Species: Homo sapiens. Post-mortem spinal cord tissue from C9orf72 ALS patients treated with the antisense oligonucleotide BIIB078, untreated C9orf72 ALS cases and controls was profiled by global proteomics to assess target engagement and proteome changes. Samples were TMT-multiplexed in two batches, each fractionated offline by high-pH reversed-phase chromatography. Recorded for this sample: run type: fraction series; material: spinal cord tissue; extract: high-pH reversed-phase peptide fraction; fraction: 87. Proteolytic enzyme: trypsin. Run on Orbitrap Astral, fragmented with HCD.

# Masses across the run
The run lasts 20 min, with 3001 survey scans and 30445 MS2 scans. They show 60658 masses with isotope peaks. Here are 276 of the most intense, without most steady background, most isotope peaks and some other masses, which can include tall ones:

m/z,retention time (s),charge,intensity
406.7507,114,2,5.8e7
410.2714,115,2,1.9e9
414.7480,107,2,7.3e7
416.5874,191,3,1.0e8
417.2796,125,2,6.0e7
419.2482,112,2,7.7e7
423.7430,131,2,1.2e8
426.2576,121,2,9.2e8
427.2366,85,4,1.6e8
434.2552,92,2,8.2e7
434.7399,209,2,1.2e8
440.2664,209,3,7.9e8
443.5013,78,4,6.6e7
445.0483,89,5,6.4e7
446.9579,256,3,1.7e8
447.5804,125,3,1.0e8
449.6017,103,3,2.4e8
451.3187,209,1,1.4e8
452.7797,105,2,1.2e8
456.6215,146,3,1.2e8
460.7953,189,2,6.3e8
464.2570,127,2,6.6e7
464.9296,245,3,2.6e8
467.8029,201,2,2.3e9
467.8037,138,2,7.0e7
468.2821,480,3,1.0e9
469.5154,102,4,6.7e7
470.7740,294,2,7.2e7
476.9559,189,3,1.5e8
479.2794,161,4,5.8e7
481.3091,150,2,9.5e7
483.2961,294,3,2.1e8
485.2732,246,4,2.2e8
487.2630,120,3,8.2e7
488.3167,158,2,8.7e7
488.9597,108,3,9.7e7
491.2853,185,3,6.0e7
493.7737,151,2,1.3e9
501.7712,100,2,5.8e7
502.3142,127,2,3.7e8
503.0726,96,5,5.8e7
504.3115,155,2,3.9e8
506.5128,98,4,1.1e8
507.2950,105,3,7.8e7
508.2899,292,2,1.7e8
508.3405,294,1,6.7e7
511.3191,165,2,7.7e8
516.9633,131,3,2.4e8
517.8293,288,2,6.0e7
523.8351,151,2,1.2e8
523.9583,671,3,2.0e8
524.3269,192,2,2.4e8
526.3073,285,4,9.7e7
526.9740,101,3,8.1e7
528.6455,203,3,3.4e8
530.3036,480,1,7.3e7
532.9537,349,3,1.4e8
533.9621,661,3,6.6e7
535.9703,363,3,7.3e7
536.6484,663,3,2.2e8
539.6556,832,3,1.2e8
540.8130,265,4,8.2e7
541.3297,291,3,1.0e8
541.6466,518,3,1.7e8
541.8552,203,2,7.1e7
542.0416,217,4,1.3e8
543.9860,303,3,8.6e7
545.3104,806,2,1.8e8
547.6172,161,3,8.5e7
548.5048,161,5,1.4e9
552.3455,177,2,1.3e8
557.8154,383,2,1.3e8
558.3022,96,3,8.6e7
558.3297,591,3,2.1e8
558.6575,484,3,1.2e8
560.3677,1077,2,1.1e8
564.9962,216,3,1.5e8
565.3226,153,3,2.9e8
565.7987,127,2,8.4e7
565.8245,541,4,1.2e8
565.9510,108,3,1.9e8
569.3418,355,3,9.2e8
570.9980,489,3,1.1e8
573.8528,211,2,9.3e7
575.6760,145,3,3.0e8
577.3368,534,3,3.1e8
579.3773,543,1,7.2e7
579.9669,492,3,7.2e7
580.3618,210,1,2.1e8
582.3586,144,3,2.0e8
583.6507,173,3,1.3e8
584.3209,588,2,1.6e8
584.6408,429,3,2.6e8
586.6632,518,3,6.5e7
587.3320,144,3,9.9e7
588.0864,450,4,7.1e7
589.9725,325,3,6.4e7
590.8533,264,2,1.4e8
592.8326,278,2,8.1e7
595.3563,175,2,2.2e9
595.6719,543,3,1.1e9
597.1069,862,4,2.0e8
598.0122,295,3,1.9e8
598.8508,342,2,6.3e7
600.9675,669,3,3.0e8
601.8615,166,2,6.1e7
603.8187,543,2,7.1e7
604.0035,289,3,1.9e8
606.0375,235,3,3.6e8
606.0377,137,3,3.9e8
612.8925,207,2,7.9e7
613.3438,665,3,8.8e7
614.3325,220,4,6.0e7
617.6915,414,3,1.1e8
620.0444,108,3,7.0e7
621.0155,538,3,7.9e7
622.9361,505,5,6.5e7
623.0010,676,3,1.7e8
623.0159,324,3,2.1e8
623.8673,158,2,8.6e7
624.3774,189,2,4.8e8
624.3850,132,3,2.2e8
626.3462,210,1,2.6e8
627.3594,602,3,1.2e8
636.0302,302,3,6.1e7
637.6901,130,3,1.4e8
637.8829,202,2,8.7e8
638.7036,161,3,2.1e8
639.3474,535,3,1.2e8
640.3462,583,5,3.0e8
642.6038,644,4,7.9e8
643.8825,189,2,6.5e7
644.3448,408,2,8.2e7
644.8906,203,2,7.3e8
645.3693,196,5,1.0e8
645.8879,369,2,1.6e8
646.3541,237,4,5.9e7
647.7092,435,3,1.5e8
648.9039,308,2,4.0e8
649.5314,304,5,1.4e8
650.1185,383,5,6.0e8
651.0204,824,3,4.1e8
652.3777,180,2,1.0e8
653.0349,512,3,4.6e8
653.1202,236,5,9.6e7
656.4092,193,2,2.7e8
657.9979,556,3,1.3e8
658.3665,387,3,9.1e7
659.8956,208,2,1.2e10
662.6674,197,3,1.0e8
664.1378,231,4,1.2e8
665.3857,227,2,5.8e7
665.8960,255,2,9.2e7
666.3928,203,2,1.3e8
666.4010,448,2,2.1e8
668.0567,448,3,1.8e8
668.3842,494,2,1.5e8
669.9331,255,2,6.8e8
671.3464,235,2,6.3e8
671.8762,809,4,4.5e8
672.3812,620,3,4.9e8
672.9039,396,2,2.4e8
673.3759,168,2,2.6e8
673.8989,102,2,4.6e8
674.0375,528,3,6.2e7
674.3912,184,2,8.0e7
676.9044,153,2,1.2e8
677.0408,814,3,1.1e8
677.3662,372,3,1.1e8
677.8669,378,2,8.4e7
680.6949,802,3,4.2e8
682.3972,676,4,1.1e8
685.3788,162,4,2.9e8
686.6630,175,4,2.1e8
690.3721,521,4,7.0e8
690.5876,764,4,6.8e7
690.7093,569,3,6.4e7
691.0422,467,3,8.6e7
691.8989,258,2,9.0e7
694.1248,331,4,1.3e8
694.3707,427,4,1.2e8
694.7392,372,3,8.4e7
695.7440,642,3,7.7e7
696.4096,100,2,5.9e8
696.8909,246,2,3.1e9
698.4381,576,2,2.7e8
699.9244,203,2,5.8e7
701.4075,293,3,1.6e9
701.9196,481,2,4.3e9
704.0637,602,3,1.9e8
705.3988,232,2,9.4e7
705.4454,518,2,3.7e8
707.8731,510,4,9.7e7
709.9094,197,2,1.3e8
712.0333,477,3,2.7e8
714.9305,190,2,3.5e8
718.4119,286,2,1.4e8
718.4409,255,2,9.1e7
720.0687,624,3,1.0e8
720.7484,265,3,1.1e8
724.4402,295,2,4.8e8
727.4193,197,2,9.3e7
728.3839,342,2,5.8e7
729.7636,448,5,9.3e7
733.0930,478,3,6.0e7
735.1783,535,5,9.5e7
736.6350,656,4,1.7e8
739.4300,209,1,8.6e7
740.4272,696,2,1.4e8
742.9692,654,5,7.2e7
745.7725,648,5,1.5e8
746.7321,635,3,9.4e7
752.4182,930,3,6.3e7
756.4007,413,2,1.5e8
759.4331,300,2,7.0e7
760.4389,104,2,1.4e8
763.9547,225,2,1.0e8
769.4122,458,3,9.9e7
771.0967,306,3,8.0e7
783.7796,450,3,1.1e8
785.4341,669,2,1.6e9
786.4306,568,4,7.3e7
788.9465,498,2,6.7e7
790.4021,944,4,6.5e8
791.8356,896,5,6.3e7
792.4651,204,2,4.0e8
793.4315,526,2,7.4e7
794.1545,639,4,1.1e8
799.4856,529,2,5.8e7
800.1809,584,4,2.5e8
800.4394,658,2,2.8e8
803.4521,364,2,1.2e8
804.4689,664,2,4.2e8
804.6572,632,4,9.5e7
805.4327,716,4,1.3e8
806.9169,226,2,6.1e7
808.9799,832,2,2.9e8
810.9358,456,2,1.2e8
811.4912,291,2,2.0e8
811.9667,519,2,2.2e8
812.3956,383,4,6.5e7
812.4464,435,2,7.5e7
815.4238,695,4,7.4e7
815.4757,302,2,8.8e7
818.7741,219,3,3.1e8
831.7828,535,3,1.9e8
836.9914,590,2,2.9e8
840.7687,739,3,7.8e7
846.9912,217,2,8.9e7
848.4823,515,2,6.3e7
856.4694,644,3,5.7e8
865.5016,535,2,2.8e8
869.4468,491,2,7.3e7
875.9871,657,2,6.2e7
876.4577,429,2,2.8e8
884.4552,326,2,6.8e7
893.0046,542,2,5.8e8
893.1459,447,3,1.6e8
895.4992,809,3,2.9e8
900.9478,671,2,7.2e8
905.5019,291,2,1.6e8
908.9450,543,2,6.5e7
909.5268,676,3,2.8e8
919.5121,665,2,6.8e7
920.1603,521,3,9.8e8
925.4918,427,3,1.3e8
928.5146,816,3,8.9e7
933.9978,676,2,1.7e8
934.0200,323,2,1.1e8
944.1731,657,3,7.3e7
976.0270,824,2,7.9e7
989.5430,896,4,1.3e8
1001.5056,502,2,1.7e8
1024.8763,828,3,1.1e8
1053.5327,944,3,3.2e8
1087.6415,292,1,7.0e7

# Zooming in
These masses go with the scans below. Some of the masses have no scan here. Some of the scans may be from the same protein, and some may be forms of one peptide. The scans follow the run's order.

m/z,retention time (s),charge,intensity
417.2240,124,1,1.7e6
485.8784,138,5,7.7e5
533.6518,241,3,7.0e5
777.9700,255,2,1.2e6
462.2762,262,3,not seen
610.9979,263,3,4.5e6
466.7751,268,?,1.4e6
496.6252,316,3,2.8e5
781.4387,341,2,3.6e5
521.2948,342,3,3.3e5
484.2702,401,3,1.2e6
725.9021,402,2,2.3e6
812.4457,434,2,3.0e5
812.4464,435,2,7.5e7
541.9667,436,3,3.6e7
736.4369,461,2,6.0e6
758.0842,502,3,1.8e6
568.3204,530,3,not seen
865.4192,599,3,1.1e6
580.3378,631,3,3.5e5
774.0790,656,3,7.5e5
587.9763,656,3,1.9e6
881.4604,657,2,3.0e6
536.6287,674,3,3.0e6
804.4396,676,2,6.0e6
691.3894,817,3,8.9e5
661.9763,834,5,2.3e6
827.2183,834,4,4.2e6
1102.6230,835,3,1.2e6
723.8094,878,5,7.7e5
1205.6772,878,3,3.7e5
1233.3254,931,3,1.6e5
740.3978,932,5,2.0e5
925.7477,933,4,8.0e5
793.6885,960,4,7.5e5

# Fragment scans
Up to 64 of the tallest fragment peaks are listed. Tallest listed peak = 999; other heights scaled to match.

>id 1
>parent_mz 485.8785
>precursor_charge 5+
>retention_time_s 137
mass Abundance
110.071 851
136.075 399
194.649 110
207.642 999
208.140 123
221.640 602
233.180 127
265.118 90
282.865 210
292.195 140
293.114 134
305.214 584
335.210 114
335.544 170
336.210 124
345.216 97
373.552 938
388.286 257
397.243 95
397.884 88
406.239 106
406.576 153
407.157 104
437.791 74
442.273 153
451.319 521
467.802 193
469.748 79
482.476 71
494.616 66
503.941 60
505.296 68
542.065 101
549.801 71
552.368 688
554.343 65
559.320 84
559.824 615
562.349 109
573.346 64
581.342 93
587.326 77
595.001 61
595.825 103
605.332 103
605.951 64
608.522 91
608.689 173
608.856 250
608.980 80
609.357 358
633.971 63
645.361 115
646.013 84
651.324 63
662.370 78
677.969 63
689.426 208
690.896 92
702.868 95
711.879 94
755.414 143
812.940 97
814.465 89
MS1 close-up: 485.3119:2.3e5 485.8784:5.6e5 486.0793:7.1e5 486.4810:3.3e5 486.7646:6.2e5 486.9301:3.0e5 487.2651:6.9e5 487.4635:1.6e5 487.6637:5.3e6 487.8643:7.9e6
Hits:
#1 [TMTpro]-HK[TMTpro]EDVYENLHTK[TMTpro] - confident
Assigned peaks: 373.55 b4³⁺, 110.07 immonium H, 552.37 y2, 559.82 b4²⁺, 221.64 b1²⁺, 305.21 cleaved tag, 451.32 y1, 136.08 immonium Y, 609.36 b5²⁺, 689.43 y3, 442.27 b1, 406.58 b5³⁺, 755.41 b7²⁺, 292.20 b2³⁺, 293.11 YE internal, 336.21 y3-H2O²⁺, 645.36 y8-H2O²⁺, 335.21 b3³⁺, 562.35 K[TMTpro]E internal, 407.16 YEN internal, 595.83 y7-H2O²⁺, 345.22 y3²⁺, 702.87 y9-H2O²⁺, 711.88 y9²⁺, 690.90 b6²⁺, 265.12 YE-CO internal, 437.79 b2²⁺, 482.48 p-NH3⁵⁺, 503.94 b7³⁺

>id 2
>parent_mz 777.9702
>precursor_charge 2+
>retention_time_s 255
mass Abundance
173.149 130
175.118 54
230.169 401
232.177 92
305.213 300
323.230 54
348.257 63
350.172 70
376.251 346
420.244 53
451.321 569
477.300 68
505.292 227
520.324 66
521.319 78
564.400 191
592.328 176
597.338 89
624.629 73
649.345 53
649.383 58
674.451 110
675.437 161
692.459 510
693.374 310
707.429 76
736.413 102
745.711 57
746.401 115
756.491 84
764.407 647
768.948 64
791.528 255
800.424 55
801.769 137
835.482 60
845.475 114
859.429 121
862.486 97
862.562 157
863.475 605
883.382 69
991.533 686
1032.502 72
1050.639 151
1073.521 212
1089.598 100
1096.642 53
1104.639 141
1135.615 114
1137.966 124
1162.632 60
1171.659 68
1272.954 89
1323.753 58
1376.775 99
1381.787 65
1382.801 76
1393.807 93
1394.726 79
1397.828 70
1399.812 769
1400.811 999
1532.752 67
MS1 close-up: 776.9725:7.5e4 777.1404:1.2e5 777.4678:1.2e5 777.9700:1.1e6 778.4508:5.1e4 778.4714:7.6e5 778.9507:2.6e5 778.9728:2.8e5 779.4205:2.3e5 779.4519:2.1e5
Hits:
#1 [TMTpro]-AESTAVQLK[TMTpro] - confident
Assigned peaks: 991.53 b7, 764.41 b5, 863.48 b6, 451.32 y1, 692.46 y3, 376.25 b1, 693.37 b4, 305.21 cleaved tag, 791.53 y4, 505.29 b2, 564.40 y2, 592.33 b3, 675.44 y3-NH3, 862.56 y5, 1050.64 y7, 746.40 b5-H2O, 845.48 b6-H2O, 674.45 y3-H2O, 736.41 a5, 477.30 a2, 348.26 a1, 835.48 a6

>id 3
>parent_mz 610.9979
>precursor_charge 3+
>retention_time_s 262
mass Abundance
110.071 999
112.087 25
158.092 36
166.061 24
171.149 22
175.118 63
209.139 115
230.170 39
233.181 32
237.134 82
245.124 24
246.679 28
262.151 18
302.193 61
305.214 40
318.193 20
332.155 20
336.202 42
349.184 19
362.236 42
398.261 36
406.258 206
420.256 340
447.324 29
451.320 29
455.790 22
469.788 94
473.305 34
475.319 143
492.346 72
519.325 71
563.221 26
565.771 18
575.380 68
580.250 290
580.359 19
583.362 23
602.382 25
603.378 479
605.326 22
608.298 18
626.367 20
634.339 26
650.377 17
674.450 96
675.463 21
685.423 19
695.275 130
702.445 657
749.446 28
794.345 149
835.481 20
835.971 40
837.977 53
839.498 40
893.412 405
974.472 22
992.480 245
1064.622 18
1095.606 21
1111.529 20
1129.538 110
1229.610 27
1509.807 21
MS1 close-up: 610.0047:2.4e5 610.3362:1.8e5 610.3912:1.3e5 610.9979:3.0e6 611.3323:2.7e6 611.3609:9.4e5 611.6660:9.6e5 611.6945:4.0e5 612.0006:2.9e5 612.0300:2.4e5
Hits:
#1 [TMTpro]-GLQVHVVVDAC[Carbamidomethyl]SSR - confident
Assigned peaks: 110.07 immonium H, 702.45 b4, 603.38 b3, 893.41 y8, 420.26 b5²⁺, 580.25 y5, 992.48 y9, 794.35 y7, 475.32 b2, 695.28 y6, 209.14 VH-CO internal, 1129.54 y10, 674.45 a4, 469.79 b6²⁺, 237.13 VH internal, 519.33 b7²⁺, 575.38 a3, 175.12 y1, 362.24 b1, 336.20 VHV internal, 305.21 cleaved tag, 839.50 b5, 158.09 y1-NH3, 447.32 a2, 563.22 y5-NH3, 112.09 immonium R-NH3, 245.12 y2-NH3, 605.33 p-NH3³⁺, 974.47 y9-H2O, 626.37 b9²⁺, 1111.53 y10-H2O, 332.16 y3-NH3, 685.42 b4-NH3, 349.18 y3, 262.15 y2

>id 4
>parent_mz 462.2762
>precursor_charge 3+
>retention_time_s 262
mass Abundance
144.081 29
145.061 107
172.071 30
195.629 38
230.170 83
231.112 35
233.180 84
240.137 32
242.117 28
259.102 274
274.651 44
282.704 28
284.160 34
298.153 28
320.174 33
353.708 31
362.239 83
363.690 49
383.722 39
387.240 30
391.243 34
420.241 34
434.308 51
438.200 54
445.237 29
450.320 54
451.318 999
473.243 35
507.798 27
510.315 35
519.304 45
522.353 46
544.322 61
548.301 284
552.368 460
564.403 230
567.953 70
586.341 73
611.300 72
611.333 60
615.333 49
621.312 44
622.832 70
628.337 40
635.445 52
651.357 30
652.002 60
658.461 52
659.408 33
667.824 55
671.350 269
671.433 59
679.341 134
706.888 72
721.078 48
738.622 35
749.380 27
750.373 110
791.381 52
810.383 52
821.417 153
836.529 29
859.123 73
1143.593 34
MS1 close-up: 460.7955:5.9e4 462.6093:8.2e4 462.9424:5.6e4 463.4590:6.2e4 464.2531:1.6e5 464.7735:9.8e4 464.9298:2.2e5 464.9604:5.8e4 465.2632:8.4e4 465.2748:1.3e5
Hits:
#1 [TMTpro]-QDMAALK[TMTpro] - fairly confident
Assigned peaks: 451.32 y1, 548.30 b2, 564.40 y2, 821.42 b5, 679.34 b3, 750.37 b4, 635.45 y3, 651.36 a3, 282.70 y2²⁺

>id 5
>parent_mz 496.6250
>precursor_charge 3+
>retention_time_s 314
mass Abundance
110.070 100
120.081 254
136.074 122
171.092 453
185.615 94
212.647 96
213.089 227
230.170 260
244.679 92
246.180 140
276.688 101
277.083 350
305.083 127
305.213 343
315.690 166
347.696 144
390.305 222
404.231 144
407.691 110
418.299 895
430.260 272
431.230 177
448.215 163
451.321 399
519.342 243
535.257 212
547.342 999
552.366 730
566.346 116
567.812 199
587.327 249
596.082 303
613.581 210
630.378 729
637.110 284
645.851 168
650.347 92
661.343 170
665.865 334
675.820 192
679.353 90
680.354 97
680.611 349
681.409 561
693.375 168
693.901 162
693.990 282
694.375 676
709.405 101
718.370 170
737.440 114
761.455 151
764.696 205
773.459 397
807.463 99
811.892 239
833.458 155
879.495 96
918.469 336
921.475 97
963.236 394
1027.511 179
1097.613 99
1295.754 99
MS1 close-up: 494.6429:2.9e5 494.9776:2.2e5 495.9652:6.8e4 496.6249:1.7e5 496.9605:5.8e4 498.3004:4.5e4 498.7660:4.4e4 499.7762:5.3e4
Hits:
#1 [TMTpro]-LEM[Oxidation]IETK[TMTpro] - confident
Assigned peaks: 547.34 b2, 418.30 b1, 552.37 y2, 630.38 b3-CH4SO, 694.38 b3, 681.41 y3, 451.32 y1, 305.21 cleaved tag, 519.34 a2, 390.31 a1, 276.69 y2²⁺, 807.46 b4

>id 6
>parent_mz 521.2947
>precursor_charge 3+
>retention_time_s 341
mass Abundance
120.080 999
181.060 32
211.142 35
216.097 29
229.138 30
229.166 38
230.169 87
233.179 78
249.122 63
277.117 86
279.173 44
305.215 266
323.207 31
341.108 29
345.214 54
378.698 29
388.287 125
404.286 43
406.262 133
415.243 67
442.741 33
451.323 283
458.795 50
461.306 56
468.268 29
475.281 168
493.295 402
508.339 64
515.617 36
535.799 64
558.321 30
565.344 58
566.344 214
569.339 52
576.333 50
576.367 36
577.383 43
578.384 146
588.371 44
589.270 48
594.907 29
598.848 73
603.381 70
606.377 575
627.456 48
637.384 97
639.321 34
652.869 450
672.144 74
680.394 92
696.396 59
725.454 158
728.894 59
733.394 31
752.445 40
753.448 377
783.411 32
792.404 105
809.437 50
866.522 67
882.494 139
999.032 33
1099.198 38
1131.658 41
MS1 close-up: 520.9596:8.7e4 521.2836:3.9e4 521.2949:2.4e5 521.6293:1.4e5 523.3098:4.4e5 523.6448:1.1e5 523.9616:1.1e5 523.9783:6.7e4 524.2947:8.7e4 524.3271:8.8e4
Hits:
#1 [TMTpro]-TSLFENDK[TMTpro] - confident
Assigned peaks: 120.08 immonium F, 606.38 b3, 493.30 b2, 753.45 b4, 451.32 y1, 305.22 cleaved tag, 566.34 y2, 475.28 b2-H2O, 725.45 a4, 578.38 a3, 882.49 b5, 406.26 b1, 792.40 y4-NH3, 680.39 y3, 277.12 FE internal, 249.12 FE-CO internal, 809.44 y4, 588.37 b3-H2O, 515.62 p-NH3³⁺

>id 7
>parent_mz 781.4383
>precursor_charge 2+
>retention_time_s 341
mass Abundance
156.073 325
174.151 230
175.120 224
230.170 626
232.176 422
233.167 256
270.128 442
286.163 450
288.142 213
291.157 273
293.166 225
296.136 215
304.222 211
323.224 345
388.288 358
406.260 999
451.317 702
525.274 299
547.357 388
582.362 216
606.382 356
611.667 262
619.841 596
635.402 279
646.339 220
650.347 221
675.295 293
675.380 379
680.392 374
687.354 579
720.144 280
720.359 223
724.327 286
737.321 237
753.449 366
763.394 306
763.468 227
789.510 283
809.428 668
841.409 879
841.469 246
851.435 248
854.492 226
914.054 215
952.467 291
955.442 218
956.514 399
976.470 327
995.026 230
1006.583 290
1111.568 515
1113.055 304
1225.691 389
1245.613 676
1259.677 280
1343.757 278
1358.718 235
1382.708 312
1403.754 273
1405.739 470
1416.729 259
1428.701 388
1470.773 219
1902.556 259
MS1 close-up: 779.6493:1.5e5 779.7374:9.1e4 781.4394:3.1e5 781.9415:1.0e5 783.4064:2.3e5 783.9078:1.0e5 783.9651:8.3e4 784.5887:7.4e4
The same neutral mass as scan 6, at another charge and at about the same time. Recurring here: that scan's b1, b3, b4, y1, y3 and y4.
Hits:
#1 [TMTpro]-TSLFENDK[TMTpro] - confident
Assigned peaks: 406.26 b1, 451.32 y1, 809.43 y4, 1111.57 b7, 956.51 y5, 680.39 y3, 753.45 b4, 606.38 b3

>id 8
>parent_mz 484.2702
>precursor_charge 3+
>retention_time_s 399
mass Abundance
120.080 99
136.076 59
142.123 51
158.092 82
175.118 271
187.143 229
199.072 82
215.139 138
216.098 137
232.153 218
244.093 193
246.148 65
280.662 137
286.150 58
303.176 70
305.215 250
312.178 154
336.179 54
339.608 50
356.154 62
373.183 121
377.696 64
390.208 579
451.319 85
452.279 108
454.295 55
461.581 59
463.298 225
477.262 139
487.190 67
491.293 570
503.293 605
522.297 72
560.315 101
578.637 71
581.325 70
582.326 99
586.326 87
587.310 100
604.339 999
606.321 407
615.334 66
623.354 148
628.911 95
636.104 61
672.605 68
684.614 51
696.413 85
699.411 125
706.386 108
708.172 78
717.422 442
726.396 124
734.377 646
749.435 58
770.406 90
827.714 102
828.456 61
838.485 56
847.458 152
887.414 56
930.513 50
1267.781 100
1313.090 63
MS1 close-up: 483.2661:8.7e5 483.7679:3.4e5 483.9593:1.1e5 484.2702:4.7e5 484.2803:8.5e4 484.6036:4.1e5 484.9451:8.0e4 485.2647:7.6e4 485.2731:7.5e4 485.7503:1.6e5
Hits:
#1 [TMTpro]-WDQLTLSQR - confident
Assigned peaks: 604.34 y5, 734.38 b3, 503.29 y4, 390.21 y3, 491.29 b1, 717.42 y6, 606.32 b2, 175.12 y1, 305.22 cleaved tag, 187.14 LT-CO internal, 463.30 a1, 244.09 DQ internal, 847.46 b4, 215.14 LT internal, 216.10 SQ internal, 699.41 y6-H2O, 373.18 y3-NH3, 706.39 a3, 587.31 y5-NH3, 586.33 y5-H2O, 158.09 y1-NH3, 303.18 y2, 828.46 y7-NH3, 286.15 y2-NH3

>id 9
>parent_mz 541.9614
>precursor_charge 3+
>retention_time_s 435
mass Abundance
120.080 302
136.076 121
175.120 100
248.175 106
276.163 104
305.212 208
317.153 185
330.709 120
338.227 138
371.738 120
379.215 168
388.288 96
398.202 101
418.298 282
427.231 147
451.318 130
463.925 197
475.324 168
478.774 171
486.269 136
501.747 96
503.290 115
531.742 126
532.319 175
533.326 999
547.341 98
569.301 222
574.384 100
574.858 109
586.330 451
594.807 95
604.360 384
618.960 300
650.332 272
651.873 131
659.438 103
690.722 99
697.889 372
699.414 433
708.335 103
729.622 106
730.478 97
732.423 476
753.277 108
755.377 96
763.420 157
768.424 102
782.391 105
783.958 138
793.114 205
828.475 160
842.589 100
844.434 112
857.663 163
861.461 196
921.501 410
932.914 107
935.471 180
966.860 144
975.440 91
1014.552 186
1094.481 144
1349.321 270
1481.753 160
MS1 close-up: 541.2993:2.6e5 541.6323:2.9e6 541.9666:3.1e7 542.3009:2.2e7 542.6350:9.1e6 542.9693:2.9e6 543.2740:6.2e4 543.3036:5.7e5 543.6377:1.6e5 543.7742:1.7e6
Hits:
#1 [TMTpro]-IDAQEIM[Oxidation]QSLR - confident
Assigned peaks: 533.33 b2, 732.42 b4, 586.33 y5-CH4SO, 699.41 y6-CH4SO, 604.36 b3, 418.30 b1, 650.33 y5, 305.21 cleaved tag, 861.46 b5, 317.15 y5-NH3²⁺, 763.42 y6, 486.27 y4-NH3, 503.29 y4, 844.43 b5-NH3, 175.12 y1, 501.75 y8-H2O²⁺

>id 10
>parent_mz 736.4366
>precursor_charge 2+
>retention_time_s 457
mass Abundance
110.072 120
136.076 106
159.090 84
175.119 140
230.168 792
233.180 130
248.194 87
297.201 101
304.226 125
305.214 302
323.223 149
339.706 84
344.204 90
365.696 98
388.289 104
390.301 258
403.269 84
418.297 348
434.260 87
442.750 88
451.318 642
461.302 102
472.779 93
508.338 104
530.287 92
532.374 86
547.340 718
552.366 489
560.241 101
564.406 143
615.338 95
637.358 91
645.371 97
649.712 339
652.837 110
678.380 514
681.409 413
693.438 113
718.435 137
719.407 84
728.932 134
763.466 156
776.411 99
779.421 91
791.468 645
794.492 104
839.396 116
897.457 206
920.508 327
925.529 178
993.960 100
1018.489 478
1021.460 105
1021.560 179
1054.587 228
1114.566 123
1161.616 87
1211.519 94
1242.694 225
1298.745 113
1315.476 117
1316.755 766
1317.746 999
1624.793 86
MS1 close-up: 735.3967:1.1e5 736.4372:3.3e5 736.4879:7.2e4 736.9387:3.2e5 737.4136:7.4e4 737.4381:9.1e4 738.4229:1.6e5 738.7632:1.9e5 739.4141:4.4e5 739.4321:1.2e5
Relative to scan 5, this peptide measures about 15.99 Da lighter. The peaks in common include that scan's b1, b2, y1, y2 and y3. Moved by the same mass: scan 5's b3 to 678.38, b4 to 791.47.
Hits:
#1 [TMTpro]-LEMIETK[TMTpro] - confident
Assigned peaks: 547.34 b2, 791.47 b4, 451.32 y1, 678.38 b3, 552.37 y2, 681.41 y3, 418.30 b1, 920.51 b5, 305.21 cleaved tag, 390.30 a1, 1054.59 y6, 1021.56 b6, 925.53 y5, 763.47 a4, 794.49 y4

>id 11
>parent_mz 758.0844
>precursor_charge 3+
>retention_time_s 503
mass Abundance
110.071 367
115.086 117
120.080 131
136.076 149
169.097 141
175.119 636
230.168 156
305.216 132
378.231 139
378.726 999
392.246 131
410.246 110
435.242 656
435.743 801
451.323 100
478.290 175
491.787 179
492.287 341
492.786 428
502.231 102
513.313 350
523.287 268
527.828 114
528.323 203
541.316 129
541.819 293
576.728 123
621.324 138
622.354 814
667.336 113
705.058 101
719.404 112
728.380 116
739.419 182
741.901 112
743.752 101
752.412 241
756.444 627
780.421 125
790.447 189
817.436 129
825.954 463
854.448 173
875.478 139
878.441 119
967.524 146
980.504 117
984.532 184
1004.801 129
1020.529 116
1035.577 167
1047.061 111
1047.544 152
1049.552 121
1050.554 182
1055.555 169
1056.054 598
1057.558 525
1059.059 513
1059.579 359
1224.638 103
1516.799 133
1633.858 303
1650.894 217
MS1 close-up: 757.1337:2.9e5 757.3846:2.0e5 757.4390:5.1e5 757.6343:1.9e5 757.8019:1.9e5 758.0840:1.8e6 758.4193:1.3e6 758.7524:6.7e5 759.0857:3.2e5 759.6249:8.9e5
Hits:
#1 [TMTpro]-SMVPALQQELDSRPQLR - confident
Assigned peaks: 378.73 y6²⁺, 622.35 b3, 175.12 y1, 756.44 y6, 825.95 y14²⁺, 492.79 y8²⁺, 513.31 y4, 1633.86 y14-NH3, 523.29 b2, 752.41 p-NH3³⁺, 1650.89 y14, 790.45 b5, 739.42 y6-NH3, 854.45 y7-NH3, 967.52 y8-NH3, 169.10 PA internal, 875.48 y15²⁺, 621.32 y10²⁺, 1516.80 b11, 305.22 cleaved tag, 392.25 b1, 817.44 y14-NH3²⁺, 1049.55 b16²⁺, 667.34 PALQQE internal, 719.40 b4, 741.90 y12²⁺, 1224.64 y10-NH3

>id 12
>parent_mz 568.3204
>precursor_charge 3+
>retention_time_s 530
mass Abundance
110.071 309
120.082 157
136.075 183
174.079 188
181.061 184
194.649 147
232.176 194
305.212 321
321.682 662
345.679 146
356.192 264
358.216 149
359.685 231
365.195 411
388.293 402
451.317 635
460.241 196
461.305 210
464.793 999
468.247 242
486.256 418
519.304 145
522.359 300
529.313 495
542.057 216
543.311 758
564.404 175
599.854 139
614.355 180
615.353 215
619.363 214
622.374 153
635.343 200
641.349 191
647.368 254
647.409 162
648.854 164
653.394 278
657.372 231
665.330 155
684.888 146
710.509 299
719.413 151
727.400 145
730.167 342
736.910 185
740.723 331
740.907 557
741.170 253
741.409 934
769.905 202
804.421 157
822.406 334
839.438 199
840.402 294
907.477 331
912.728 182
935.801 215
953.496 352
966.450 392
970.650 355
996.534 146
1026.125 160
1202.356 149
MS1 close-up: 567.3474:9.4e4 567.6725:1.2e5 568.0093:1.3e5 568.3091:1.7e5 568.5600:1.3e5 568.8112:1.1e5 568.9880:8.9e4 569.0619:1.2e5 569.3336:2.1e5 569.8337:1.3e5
Hits: no confident match

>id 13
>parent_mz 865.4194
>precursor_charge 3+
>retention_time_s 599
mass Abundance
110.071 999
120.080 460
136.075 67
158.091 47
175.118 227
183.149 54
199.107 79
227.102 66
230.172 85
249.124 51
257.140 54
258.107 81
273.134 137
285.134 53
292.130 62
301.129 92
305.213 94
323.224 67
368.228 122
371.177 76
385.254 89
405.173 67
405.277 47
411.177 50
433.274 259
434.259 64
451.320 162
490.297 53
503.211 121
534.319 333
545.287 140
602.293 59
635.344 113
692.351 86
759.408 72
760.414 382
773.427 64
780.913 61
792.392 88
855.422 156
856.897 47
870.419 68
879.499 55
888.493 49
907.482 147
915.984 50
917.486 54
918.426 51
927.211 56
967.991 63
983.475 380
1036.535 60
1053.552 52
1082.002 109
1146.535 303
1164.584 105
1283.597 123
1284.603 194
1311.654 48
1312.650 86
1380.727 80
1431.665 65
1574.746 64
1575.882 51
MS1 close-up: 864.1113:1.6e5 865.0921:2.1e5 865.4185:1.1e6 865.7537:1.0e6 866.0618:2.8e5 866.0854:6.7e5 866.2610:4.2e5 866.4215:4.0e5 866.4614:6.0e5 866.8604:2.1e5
Hits:
#1 [TMTpro]-QTPEFEQFHYQYFC[Carbamidomethyl]PLR - confident
Assigned peaks: 110.07 immonium H, 120.08 immonium F, 760.41 b4, 983.48 y7, 534.32 b2, 1146.54 y8, 433.27 b1, 175.12 y1, 1284.60 y9 M+1, 855.42 y6, 907.48 b5, 545.29 y4, 273.13 HY-CO internal, 1283.60 y9, 368.23 y3-NH3, 503.21 PEFE internal, 1164.58 b7, 305.21 cleaved tag, 301.13 HY internal, 385.25 y3, 692.35 y5, 258.11 EQ internal, 199.11 TP internal, 371.18 C[Carbamidomethyl]PL internal, 870.42 b11²⁺, 136.08 immonium Y, 405.17 FEQ internal, 227.10 PE internal, 292.13 YQ internal, 1036.54 b6, 257.14 FH-CO internal, 285.13 FH internal, 1311.65 b8, 158.09 y1-NH3, 405.28 a1

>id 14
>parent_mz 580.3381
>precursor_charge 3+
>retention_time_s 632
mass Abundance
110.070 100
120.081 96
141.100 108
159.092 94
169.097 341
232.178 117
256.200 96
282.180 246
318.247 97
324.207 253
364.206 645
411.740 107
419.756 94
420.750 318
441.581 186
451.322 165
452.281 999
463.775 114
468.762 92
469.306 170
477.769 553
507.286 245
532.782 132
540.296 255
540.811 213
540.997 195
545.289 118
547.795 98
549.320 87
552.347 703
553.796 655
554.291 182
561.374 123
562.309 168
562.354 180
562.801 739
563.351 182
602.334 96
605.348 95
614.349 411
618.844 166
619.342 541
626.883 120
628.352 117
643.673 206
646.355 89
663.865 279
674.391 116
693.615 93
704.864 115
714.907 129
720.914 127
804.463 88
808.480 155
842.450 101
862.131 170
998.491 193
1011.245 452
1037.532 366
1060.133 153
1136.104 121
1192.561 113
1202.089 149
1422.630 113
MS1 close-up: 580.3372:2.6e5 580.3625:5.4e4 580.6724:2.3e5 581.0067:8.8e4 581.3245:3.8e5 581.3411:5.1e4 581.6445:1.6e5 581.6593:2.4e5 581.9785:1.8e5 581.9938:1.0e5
Hits: no confident match

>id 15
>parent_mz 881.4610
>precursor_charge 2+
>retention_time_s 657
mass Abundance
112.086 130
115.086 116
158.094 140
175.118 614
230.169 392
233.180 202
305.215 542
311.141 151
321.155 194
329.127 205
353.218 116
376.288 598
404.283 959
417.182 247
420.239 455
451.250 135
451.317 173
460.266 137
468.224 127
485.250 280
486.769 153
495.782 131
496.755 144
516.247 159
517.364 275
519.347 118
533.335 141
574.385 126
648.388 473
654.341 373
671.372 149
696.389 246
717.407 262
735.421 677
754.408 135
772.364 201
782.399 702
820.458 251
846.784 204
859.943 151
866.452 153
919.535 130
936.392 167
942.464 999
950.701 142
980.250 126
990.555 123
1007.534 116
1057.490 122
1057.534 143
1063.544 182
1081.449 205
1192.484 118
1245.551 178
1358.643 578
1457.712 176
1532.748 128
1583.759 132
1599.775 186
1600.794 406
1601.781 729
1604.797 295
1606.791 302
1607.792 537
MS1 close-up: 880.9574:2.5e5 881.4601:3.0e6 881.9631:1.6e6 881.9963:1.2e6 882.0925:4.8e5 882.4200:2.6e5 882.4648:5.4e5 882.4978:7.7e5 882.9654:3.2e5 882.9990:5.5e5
Hits:
#1 [TMTpro]-VIGMDVAASEFYR - confident
Assigned peaks: 942.46 y8, 404.28 b1, 175.12 y1, 376.29 a1, 1358.64 y12, 305.22 cleaved tag, 485.25 y3, 517.36 b2, 820.46 b5, 417.18 IGMD internal, 772.36 y6, 321.16 y2-NH3, 1245.55 y11, 158.09 y1-NH3, 112.09 immonium R-NH3, 919.54 b6, 468.22 y3-NH3, 574.39 b3, 990.56 b7, 1057.49 y9

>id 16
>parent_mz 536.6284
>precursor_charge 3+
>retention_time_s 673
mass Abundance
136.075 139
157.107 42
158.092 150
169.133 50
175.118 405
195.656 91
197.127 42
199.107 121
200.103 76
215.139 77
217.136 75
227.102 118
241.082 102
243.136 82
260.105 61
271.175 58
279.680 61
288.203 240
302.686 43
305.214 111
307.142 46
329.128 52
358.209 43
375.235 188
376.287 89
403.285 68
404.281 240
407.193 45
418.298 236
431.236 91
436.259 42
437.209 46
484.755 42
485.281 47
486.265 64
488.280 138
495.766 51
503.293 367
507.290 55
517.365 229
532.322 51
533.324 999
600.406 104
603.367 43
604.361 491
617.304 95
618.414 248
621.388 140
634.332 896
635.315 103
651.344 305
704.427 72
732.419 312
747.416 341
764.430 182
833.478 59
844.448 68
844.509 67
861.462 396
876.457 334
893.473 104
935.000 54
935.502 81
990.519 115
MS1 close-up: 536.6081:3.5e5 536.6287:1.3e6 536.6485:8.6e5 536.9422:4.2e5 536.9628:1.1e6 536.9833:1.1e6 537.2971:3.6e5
Compared with scan 9, the neutral mass is about 16.00 Da lighter. Recurring here: that scan's b1, b2, b3, b4, b5, y1 and y4. Shifted by that mass: that scan's y5 to 634.33, y6 to 747.42.
Hits:
#1 [TMTpro]-IDAQEIMQSLR - confident
Assigned peaks: 533.32 b2, 634.33 y5, 604.36 b3, 175.12 y1, 861.46 b5, 503.29 y4, 747.42 y6, 876.46 y7, 732.42 b4, 288.20 y2, 418.30 b1, 375.24 y3, 158.09 y1-NH3, 305.21 cleaved tag, 617.30 y5-NH3, 200.10 AQ internal, 704.43 a4, 486.27 y4-NH3, 260.11 MQ internal, 271.18 y2-NH3, 485.28 y4-H2O, 358.21 y3-NH3, 157.11 y1-H2O
Likely also present: [TMTpro]-VLTPELYAELR, charge 3, m/z 536.65; its peaks: 488.28 y4, 517.37 b2, 618.41 b3, 651.34 y5, 764.43 y6, 844.51 b5, 893.47 y7, 990.52 y8

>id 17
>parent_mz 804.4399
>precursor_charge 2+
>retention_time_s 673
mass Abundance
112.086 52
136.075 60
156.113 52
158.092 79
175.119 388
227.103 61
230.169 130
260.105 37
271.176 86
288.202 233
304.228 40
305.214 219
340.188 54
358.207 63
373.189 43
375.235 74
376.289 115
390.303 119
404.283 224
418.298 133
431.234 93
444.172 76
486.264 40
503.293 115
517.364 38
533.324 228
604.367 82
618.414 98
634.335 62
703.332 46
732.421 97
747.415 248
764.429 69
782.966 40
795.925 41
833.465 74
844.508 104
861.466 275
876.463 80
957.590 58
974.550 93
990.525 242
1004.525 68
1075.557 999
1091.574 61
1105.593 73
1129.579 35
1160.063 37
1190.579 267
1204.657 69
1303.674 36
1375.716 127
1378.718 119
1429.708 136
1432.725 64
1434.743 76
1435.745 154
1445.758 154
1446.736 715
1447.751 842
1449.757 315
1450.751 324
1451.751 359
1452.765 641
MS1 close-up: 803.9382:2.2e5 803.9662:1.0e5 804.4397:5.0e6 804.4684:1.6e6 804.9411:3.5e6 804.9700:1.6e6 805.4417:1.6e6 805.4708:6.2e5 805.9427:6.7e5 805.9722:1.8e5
The same neutral mass as scan 16, in a different charge state and at about the same time. Shared peaks include scan 16's b5, y1, y2, y3, y4, y5, y6 and y7.
Hits:
#1 [TMTpro]-IDAQEIMQSLR - confident
Assigned peaks: 1075.56 y9, 175.12 y1, 861.47 b5, 1190.58 y10, 747.42 y6, 288.20 y2, 533.32 b2, 305.21 cleaved tag, 418.30 b1, 390.30 a1, 503.29 y4, 732.42 b4, 974.55 b6, 271.18 y2-NH3, 604.37 b3, 876.46 y7, 158.09 y1-NH3, 444.17 DAQE internal, 833.47 a5, 375.24 y3, 1105.59 b7, 1004.53 y8, 358.21 y3-NH3, 634.34 y5, 112.09 immonium R-NH3, 373.19 IMQ internal, 795.93 p-NH3²⁺, 486.26 y4-NH3

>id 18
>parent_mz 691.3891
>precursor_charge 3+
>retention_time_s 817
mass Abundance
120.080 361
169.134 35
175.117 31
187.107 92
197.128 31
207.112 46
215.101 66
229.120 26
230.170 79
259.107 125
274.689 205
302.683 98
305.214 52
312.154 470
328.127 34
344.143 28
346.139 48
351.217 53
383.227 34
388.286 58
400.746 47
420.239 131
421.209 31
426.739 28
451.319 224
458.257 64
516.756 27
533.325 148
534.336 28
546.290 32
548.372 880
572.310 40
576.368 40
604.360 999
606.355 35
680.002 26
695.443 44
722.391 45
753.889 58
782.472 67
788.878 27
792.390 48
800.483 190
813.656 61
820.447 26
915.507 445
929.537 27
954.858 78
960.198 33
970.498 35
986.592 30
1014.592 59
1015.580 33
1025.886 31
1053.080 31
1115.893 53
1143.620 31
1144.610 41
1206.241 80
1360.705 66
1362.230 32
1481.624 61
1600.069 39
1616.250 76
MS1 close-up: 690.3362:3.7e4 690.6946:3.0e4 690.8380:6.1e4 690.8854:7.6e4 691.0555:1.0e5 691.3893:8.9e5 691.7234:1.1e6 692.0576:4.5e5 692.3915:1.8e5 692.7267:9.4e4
Hits:
#1 [TMTpro]-DLAPVDVEFSFPK[TMTpro] - confident
Assigned peaks: 604.36 b3, 548.37 y2, 312.15 PVD internal, 915.51 b6, 120.08 immonium F, 451.32 y1, 274.69 y2²⁺, 800.48 b5, 533.33 b2, 420.24 b1, 187.11 VD-CO internal, 782.47 y4, 215.10 VD internal, 305.21 cleaved tag, 695.44 y3, 576.37 a3, 169.13 PV-CO internal, 383.23 y4-NH3²⁺, 197.13 PV internal, 1143.62 b8, 344.14 DVE internal, 929.54 y5, 229.12 VE internal

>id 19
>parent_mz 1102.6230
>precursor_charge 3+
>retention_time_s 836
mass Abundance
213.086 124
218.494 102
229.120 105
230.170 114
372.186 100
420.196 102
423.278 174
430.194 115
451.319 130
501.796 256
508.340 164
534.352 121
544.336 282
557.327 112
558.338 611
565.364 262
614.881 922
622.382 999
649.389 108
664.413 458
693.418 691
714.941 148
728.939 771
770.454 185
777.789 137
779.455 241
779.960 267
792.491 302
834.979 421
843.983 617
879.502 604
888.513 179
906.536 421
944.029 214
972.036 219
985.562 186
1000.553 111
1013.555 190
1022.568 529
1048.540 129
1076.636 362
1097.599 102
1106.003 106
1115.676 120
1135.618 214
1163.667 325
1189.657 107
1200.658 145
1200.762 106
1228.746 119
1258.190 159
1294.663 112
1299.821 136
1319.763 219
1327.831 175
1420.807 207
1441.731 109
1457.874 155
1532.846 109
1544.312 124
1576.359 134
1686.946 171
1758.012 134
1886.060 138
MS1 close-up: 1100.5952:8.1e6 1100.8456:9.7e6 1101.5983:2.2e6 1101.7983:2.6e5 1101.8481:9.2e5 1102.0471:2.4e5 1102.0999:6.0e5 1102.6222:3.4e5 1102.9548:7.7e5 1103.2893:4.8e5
Hits:
#1 [TMTpro]-RAELVEIIVETEAQTGVSGINVAGGGK[TMTpro] - confident
Assigned peaks: 622.38 y4, 614.88 b8²⁺, 728.94 b10²⁺, 693.42 y5, 843.98 b12²⁺, 558.34 b7²⁺, 879.50 b13²⁺, 1022.57 b16²⁺, 664.41 b9²⁺, 834.98 b12-H2O²⁺, 906.54 y7, 1076.64 y9, 1163.67 y10, 792.49 y6, 779.96 b11²⁺ M+1, 565.36 y3, 501.80 b6²⁺, 779.46 b11²⁺, 1319.76 y12, 1135.62 b19-NH3²⁺, 1420.81 y13, 1013.56 b16-H2O²⁺, 985.56 b6-NH3, 770.45 b11-H2O²⁺, 1327.83 b9, 1686.95 b12, 508.34 y2, 1258.19 y23-NH3²⁺, 1200.66 b20²⁺, 1886.06 b14, 1299.82 a9, 1758.01 b13, 451.32 y1, 1115.68 b7, 1228.75 b8, 430.19 TEAQ internal, 1200.76 a8, 229.12 VE internal, 372.19 SGIN internal

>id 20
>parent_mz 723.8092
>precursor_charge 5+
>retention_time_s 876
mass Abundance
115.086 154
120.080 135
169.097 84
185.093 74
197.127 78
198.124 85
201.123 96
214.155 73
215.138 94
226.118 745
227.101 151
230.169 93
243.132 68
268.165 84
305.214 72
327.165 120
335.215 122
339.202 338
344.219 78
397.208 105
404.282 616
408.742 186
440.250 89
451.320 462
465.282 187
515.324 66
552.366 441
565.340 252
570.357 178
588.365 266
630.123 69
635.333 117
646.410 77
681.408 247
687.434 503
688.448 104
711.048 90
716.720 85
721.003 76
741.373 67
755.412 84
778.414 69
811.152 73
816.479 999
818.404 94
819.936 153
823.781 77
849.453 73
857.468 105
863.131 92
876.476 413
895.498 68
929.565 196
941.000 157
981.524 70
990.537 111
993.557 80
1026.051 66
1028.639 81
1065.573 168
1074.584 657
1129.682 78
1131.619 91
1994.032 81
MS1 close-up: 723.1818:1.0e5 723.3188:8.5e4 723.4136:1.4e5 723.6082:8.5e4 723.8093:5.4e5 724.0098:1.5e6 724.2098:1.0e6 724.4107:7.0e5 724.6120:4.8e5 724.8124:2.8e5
Against scan 10, the neutral mass is about 2143.15 Da heavier. Shared peaks include scan 10's y1, y2 and y3.
Hits:
#1 [TMTpro]-VPSVEIVTPQLPAVEIEEGRLEMIETK[TMTpro] - confident
Assigned peaks: 816.48 b5, 226.12 PQ internal, 1074.58 y16²⁺, 404.28 b1, 687.43 b4, 451.32 y1, 552.37 y2, 876.48 y12²⁺, 339.20 PQL internal, 588.37 b3, 681.41 y3, 929.57 b6, 570.36 b3-H2O, 1065.57 y16-H2O²⁺, 941.00 y13²⁺, 819.94 y11²⁺, 327.17 TPQ internal, 990.54 y14²⁺, 397.21 PAVE internal, 201.12 VT internal, 215.14 EI-CO internal, 863.13 y20³⁺, 440.25 TPQL internal, 716.72 y16³⁺, 198.12 PQ-CO internal, 169.10 PA internal, 755.41 y10²⁺, 268.17 PAV internal, 1028.64 b7, 1129.68 b8, 185.09 PS internal, 305.21 cleaved tag, 981.52 y14-H2O²⁺, 243.13 EI internal, 1026.05 y15²⁺

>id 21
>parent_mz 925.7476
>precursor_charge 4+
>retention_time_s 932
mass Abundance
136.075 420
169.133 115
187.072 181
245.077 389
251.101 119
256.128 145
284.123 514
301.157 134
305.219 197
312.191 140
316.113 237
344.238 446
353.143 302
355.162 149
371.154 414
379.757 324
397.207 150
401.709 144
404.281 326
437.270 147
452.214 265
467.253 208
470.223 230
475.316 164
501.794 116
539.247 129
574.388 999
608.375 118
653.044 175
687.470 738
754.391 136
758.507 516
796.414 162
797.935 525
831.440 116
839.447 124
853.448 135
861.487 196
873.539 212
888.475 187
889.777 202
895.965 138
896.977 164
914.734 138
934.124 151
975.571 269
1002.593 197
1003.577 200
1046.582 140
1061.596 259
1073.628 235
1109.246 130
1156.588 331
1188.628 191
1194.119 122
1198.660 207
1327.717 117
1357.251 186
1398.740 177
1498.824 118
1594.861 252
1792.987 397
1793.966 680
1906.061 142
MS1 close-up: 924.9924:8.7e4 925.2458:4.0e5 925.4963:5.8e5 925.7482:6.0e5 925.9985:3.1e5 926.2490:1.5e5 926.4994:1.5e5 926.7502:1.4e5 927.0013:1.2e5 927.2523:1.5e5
Hits:
#1 [TMTpro]-VAVIADEAYSPADSVLPTPVAEHSLELMLLSR isolated at M+2 - confident
Assigned peaks: 574.39 b3, 687.47 b4, 797.94 y14²⁺, 758.51 b5, 284.12 PAD internal, 136.08 immonium Y, 371.15 SPAD internal, 1792.99 y16, 245.08 DE internal, 404.28 b1, 1061.60 y9, 1594.86 y14, 316.11 ADE internal, 1073.63 b8, 470.22 PADSV internal, 873.54 b6, 1198.66 y10, 1002.59 b7, 861.49 y7, 888.48 y16-NH3²⁺, 187.07 AD internal, 1398.74 y12, 475.32 b2, 896.98 y16²⁺, 397.21 PVAE internal, 256.13 SPA internal, 1906.06 y17, 1046.58 y19²⁺, 312.19 LPT internal, 839.45 y15-H2O²⁺, 251.10 YS internal, 1327.72 y11

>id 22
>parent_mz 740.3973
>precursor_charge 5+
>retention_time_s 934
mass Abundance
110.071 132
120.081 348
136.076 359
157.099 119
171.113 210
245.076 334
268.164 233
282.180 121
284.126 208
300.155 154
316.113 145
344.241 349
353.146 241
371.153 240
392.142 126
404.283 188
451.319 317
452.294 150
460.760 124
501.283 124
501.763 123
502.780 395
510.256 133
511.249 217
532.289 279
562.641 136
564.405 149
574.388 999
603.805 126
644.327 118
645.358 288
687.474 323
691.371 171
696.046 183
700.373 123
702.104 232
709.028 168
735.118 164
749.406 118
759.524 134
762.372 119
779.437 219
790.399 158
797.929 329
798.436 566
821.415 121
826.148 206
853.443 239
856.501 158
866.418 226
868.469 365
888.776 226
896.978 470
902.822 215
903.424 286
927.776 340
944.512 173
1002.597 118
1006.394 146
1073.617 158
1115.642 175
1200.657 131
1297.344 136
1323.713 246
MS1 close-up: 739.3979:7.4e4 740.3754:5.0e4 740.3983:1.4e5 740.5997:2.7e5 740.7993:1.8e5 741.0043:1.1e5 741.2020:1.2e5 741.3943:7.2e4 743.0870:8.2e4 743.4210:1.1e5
Hits:
#1 [TMTpro]-VAVIADEAYSPADSVLPTPVAEHSLELMLLSR - fairly confident
Assigned peaks: 574.39 b3, 798.44 y14²⁺ M+1, 896.98 y16²⁺, 136.08 immonium Y, 797.93 y14²⁺, 687.47 b4, 532.29 y14³⁺, 1323.71 b10, 268.16 PVA internal, 284.13 PAD internal, 404.28 b1, 944.51 y17-H2O²⁺, 691.37 y12-NH3²⁺, 1073.62 b8, 300.16 IAD internal, 316.11 ADE internal, 110.07 immonium H, 749.41 y13²⁺

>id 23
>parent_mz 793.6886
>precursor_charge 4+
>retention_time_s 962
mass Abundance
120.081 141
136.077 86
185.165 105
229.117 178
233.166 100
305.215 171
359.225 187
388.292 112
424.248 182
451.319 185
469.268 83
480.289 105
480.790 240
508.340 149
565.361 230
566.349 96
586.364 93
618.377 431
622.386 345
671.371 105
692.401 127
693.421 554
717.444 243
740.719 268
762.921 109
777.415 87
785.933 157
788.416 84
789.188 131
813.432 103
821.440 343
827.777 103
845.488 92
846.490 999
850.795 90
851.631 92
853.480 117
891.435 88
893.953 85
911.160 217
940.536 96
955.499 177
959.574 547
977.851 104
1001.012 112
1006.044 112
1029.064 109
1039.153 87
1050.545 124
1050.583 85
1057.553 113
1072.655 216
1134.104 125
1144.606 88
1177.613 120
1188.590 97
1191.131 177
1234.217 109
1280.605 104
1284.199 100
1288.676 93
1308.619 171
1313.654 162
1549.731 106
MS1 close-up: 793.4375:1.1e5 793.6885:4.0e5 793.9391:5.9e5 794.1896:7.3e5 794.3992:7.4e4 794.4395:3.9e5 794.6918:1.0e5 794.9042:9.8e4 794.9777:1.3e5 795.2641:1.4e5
Hits: no reliable match

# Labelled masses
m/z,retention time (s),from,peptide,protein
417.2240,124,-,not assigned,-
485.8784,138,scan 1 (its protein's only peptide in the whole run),[TMTpro]-HK[TMTpro]EDVYENLHTK[TMTpro],PTPN6 (rests on one peptide)
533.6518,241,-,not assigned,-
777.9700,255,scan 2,[TMTpro]-AESTAVQLK[TMTpro],PRX
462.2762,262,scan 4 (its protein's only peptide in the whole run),[TMTpro]-QDMAALK[TMTpro],CARS2 (rests on one peptide)
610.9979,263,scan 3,[TMTpro]-GLQVHVVVDAC[Carbamidomethyl]SSR,ISOC2
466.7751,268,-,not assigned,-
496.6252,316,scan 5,[TMTpro]-LEM[Oxidation]IETK[TMTpro],PRX (or a close relative)
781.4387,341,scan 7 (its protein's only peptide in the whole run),[TMTpro]-TSLFENDK[TMTpro],LUZP1 (rests on one peptide)
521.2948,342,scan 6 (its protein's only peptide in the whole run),[TMTpro]-TSLFENDK[TMTpro],LUZP1 (rests on one peptide)
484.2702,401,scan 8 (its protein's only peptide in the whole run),[TMTpro]-WDQLTLSQR,TIMP3 (rests on one peptide)
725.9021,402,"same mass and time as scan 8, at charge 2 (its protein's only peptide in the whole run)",[TMTpro]-WDQLTLSQR,TIMP3 (rests on one peptide)
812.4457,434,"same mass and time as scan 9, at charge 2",[TMTpro]-IDAQEIM[Oxidation]QSLR,SLC25A25
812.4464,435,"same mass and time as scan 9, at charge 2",[TMTpro]-IDAQEIM[Oxidation]QSLR,SLC25A25
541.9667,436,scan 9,[TMTpro]-IDAQEIM[Oxidation]QSLR,SLC25A25
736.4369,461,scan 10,[TMTpro]-LEMIETK[TMTpro],PRX (or a close relative)
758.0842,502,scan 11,[TMTpro]-SMVPALQQELDSRPQLR,ISOC2
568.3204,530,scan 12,not assigned,-
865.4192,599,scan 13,[TMTpro]-QTPEFEQFHYQYFC[Carbamidomethyl]PLR,FRMD5
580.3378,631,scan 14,not assigned,-
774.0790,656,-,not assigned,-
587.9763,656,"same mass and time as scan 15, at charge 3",[TMTpro]-VIGMDVAASEFYR,ENO2 (or a close relative)
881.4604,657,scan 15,[TMTpro]-VIGMDVAASEFYR,ENO2 (or a close relative)
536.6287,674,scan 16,[TMTpro]-IDAQEIMQSLR,SLC25A25
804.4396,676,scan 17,[TMTpro]-IDAQEIMQSLR,SLC25A25
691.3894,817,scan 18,[TMTpro]-DLAPVDVEFSFPK[TMTpro],PRX
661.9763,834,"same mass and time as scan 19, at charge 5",[TMTpro]-RAELVEIIVETEAQTGVSGINVAGGGK[TMTpro],PRX
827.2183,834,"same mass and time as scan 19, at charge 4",[TMTpro]-RAELVEIIVETEAQTGVSGINVAGGGK[TMTpro],PRX
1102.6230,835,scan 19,[TMTpro]-RAELVEIIVETEAQTGVSGINVAGGGK[TMTpro],PRX
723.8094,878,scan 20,[TMTpro]-VPSVEIVTPQLPAVEIEEGRLEMIETK[TMTpro],PRX
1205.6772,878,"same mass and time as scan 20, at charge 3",[TMTpro]-VPSVEIVTPQLPAVEIEEGRLEMIETK[TMTpro],PRX
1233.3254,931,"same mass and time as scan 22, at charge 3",[TMTpro]-VAVIADEAYSPADSVLPTPVAEHSLELMLLSR,FRMD5
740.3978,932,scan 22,[TMTpro]-VAVIADEAYSPADSVLPTPVAEHSLELMLLSR,FRMD5
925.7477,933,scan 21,[TMTpro]-VAVIADEAYSPADSVLPTPVAEHSLELMLLSR isolated at M+2,FRMD5
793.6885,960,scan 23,not assigned,-

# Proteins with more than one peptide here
- Scans 2, 5, 10, 18, 19 and 20: 5 peptides of Periaxin (PRX, Q9BXM0). These scans cover residues 13-39, 150-162, 898-924 and 1087-1095 of its 1461 residues. 1 of the peptides could also come from a close relative.
- Scans 3 and 11: 2 peptides of Isochorismatase domain-containing protein 2 (ISOC2, Q96AB3). These scans cover residues 86-102 and 126-139 of its 205 residues.
- Scans 13, 21 and 22: 2 peptides of FERM domain-containing protein 5 (FRMD5, Q7Z6J6). These scans cover residues 416-447 and 537-553 of its 570 residues.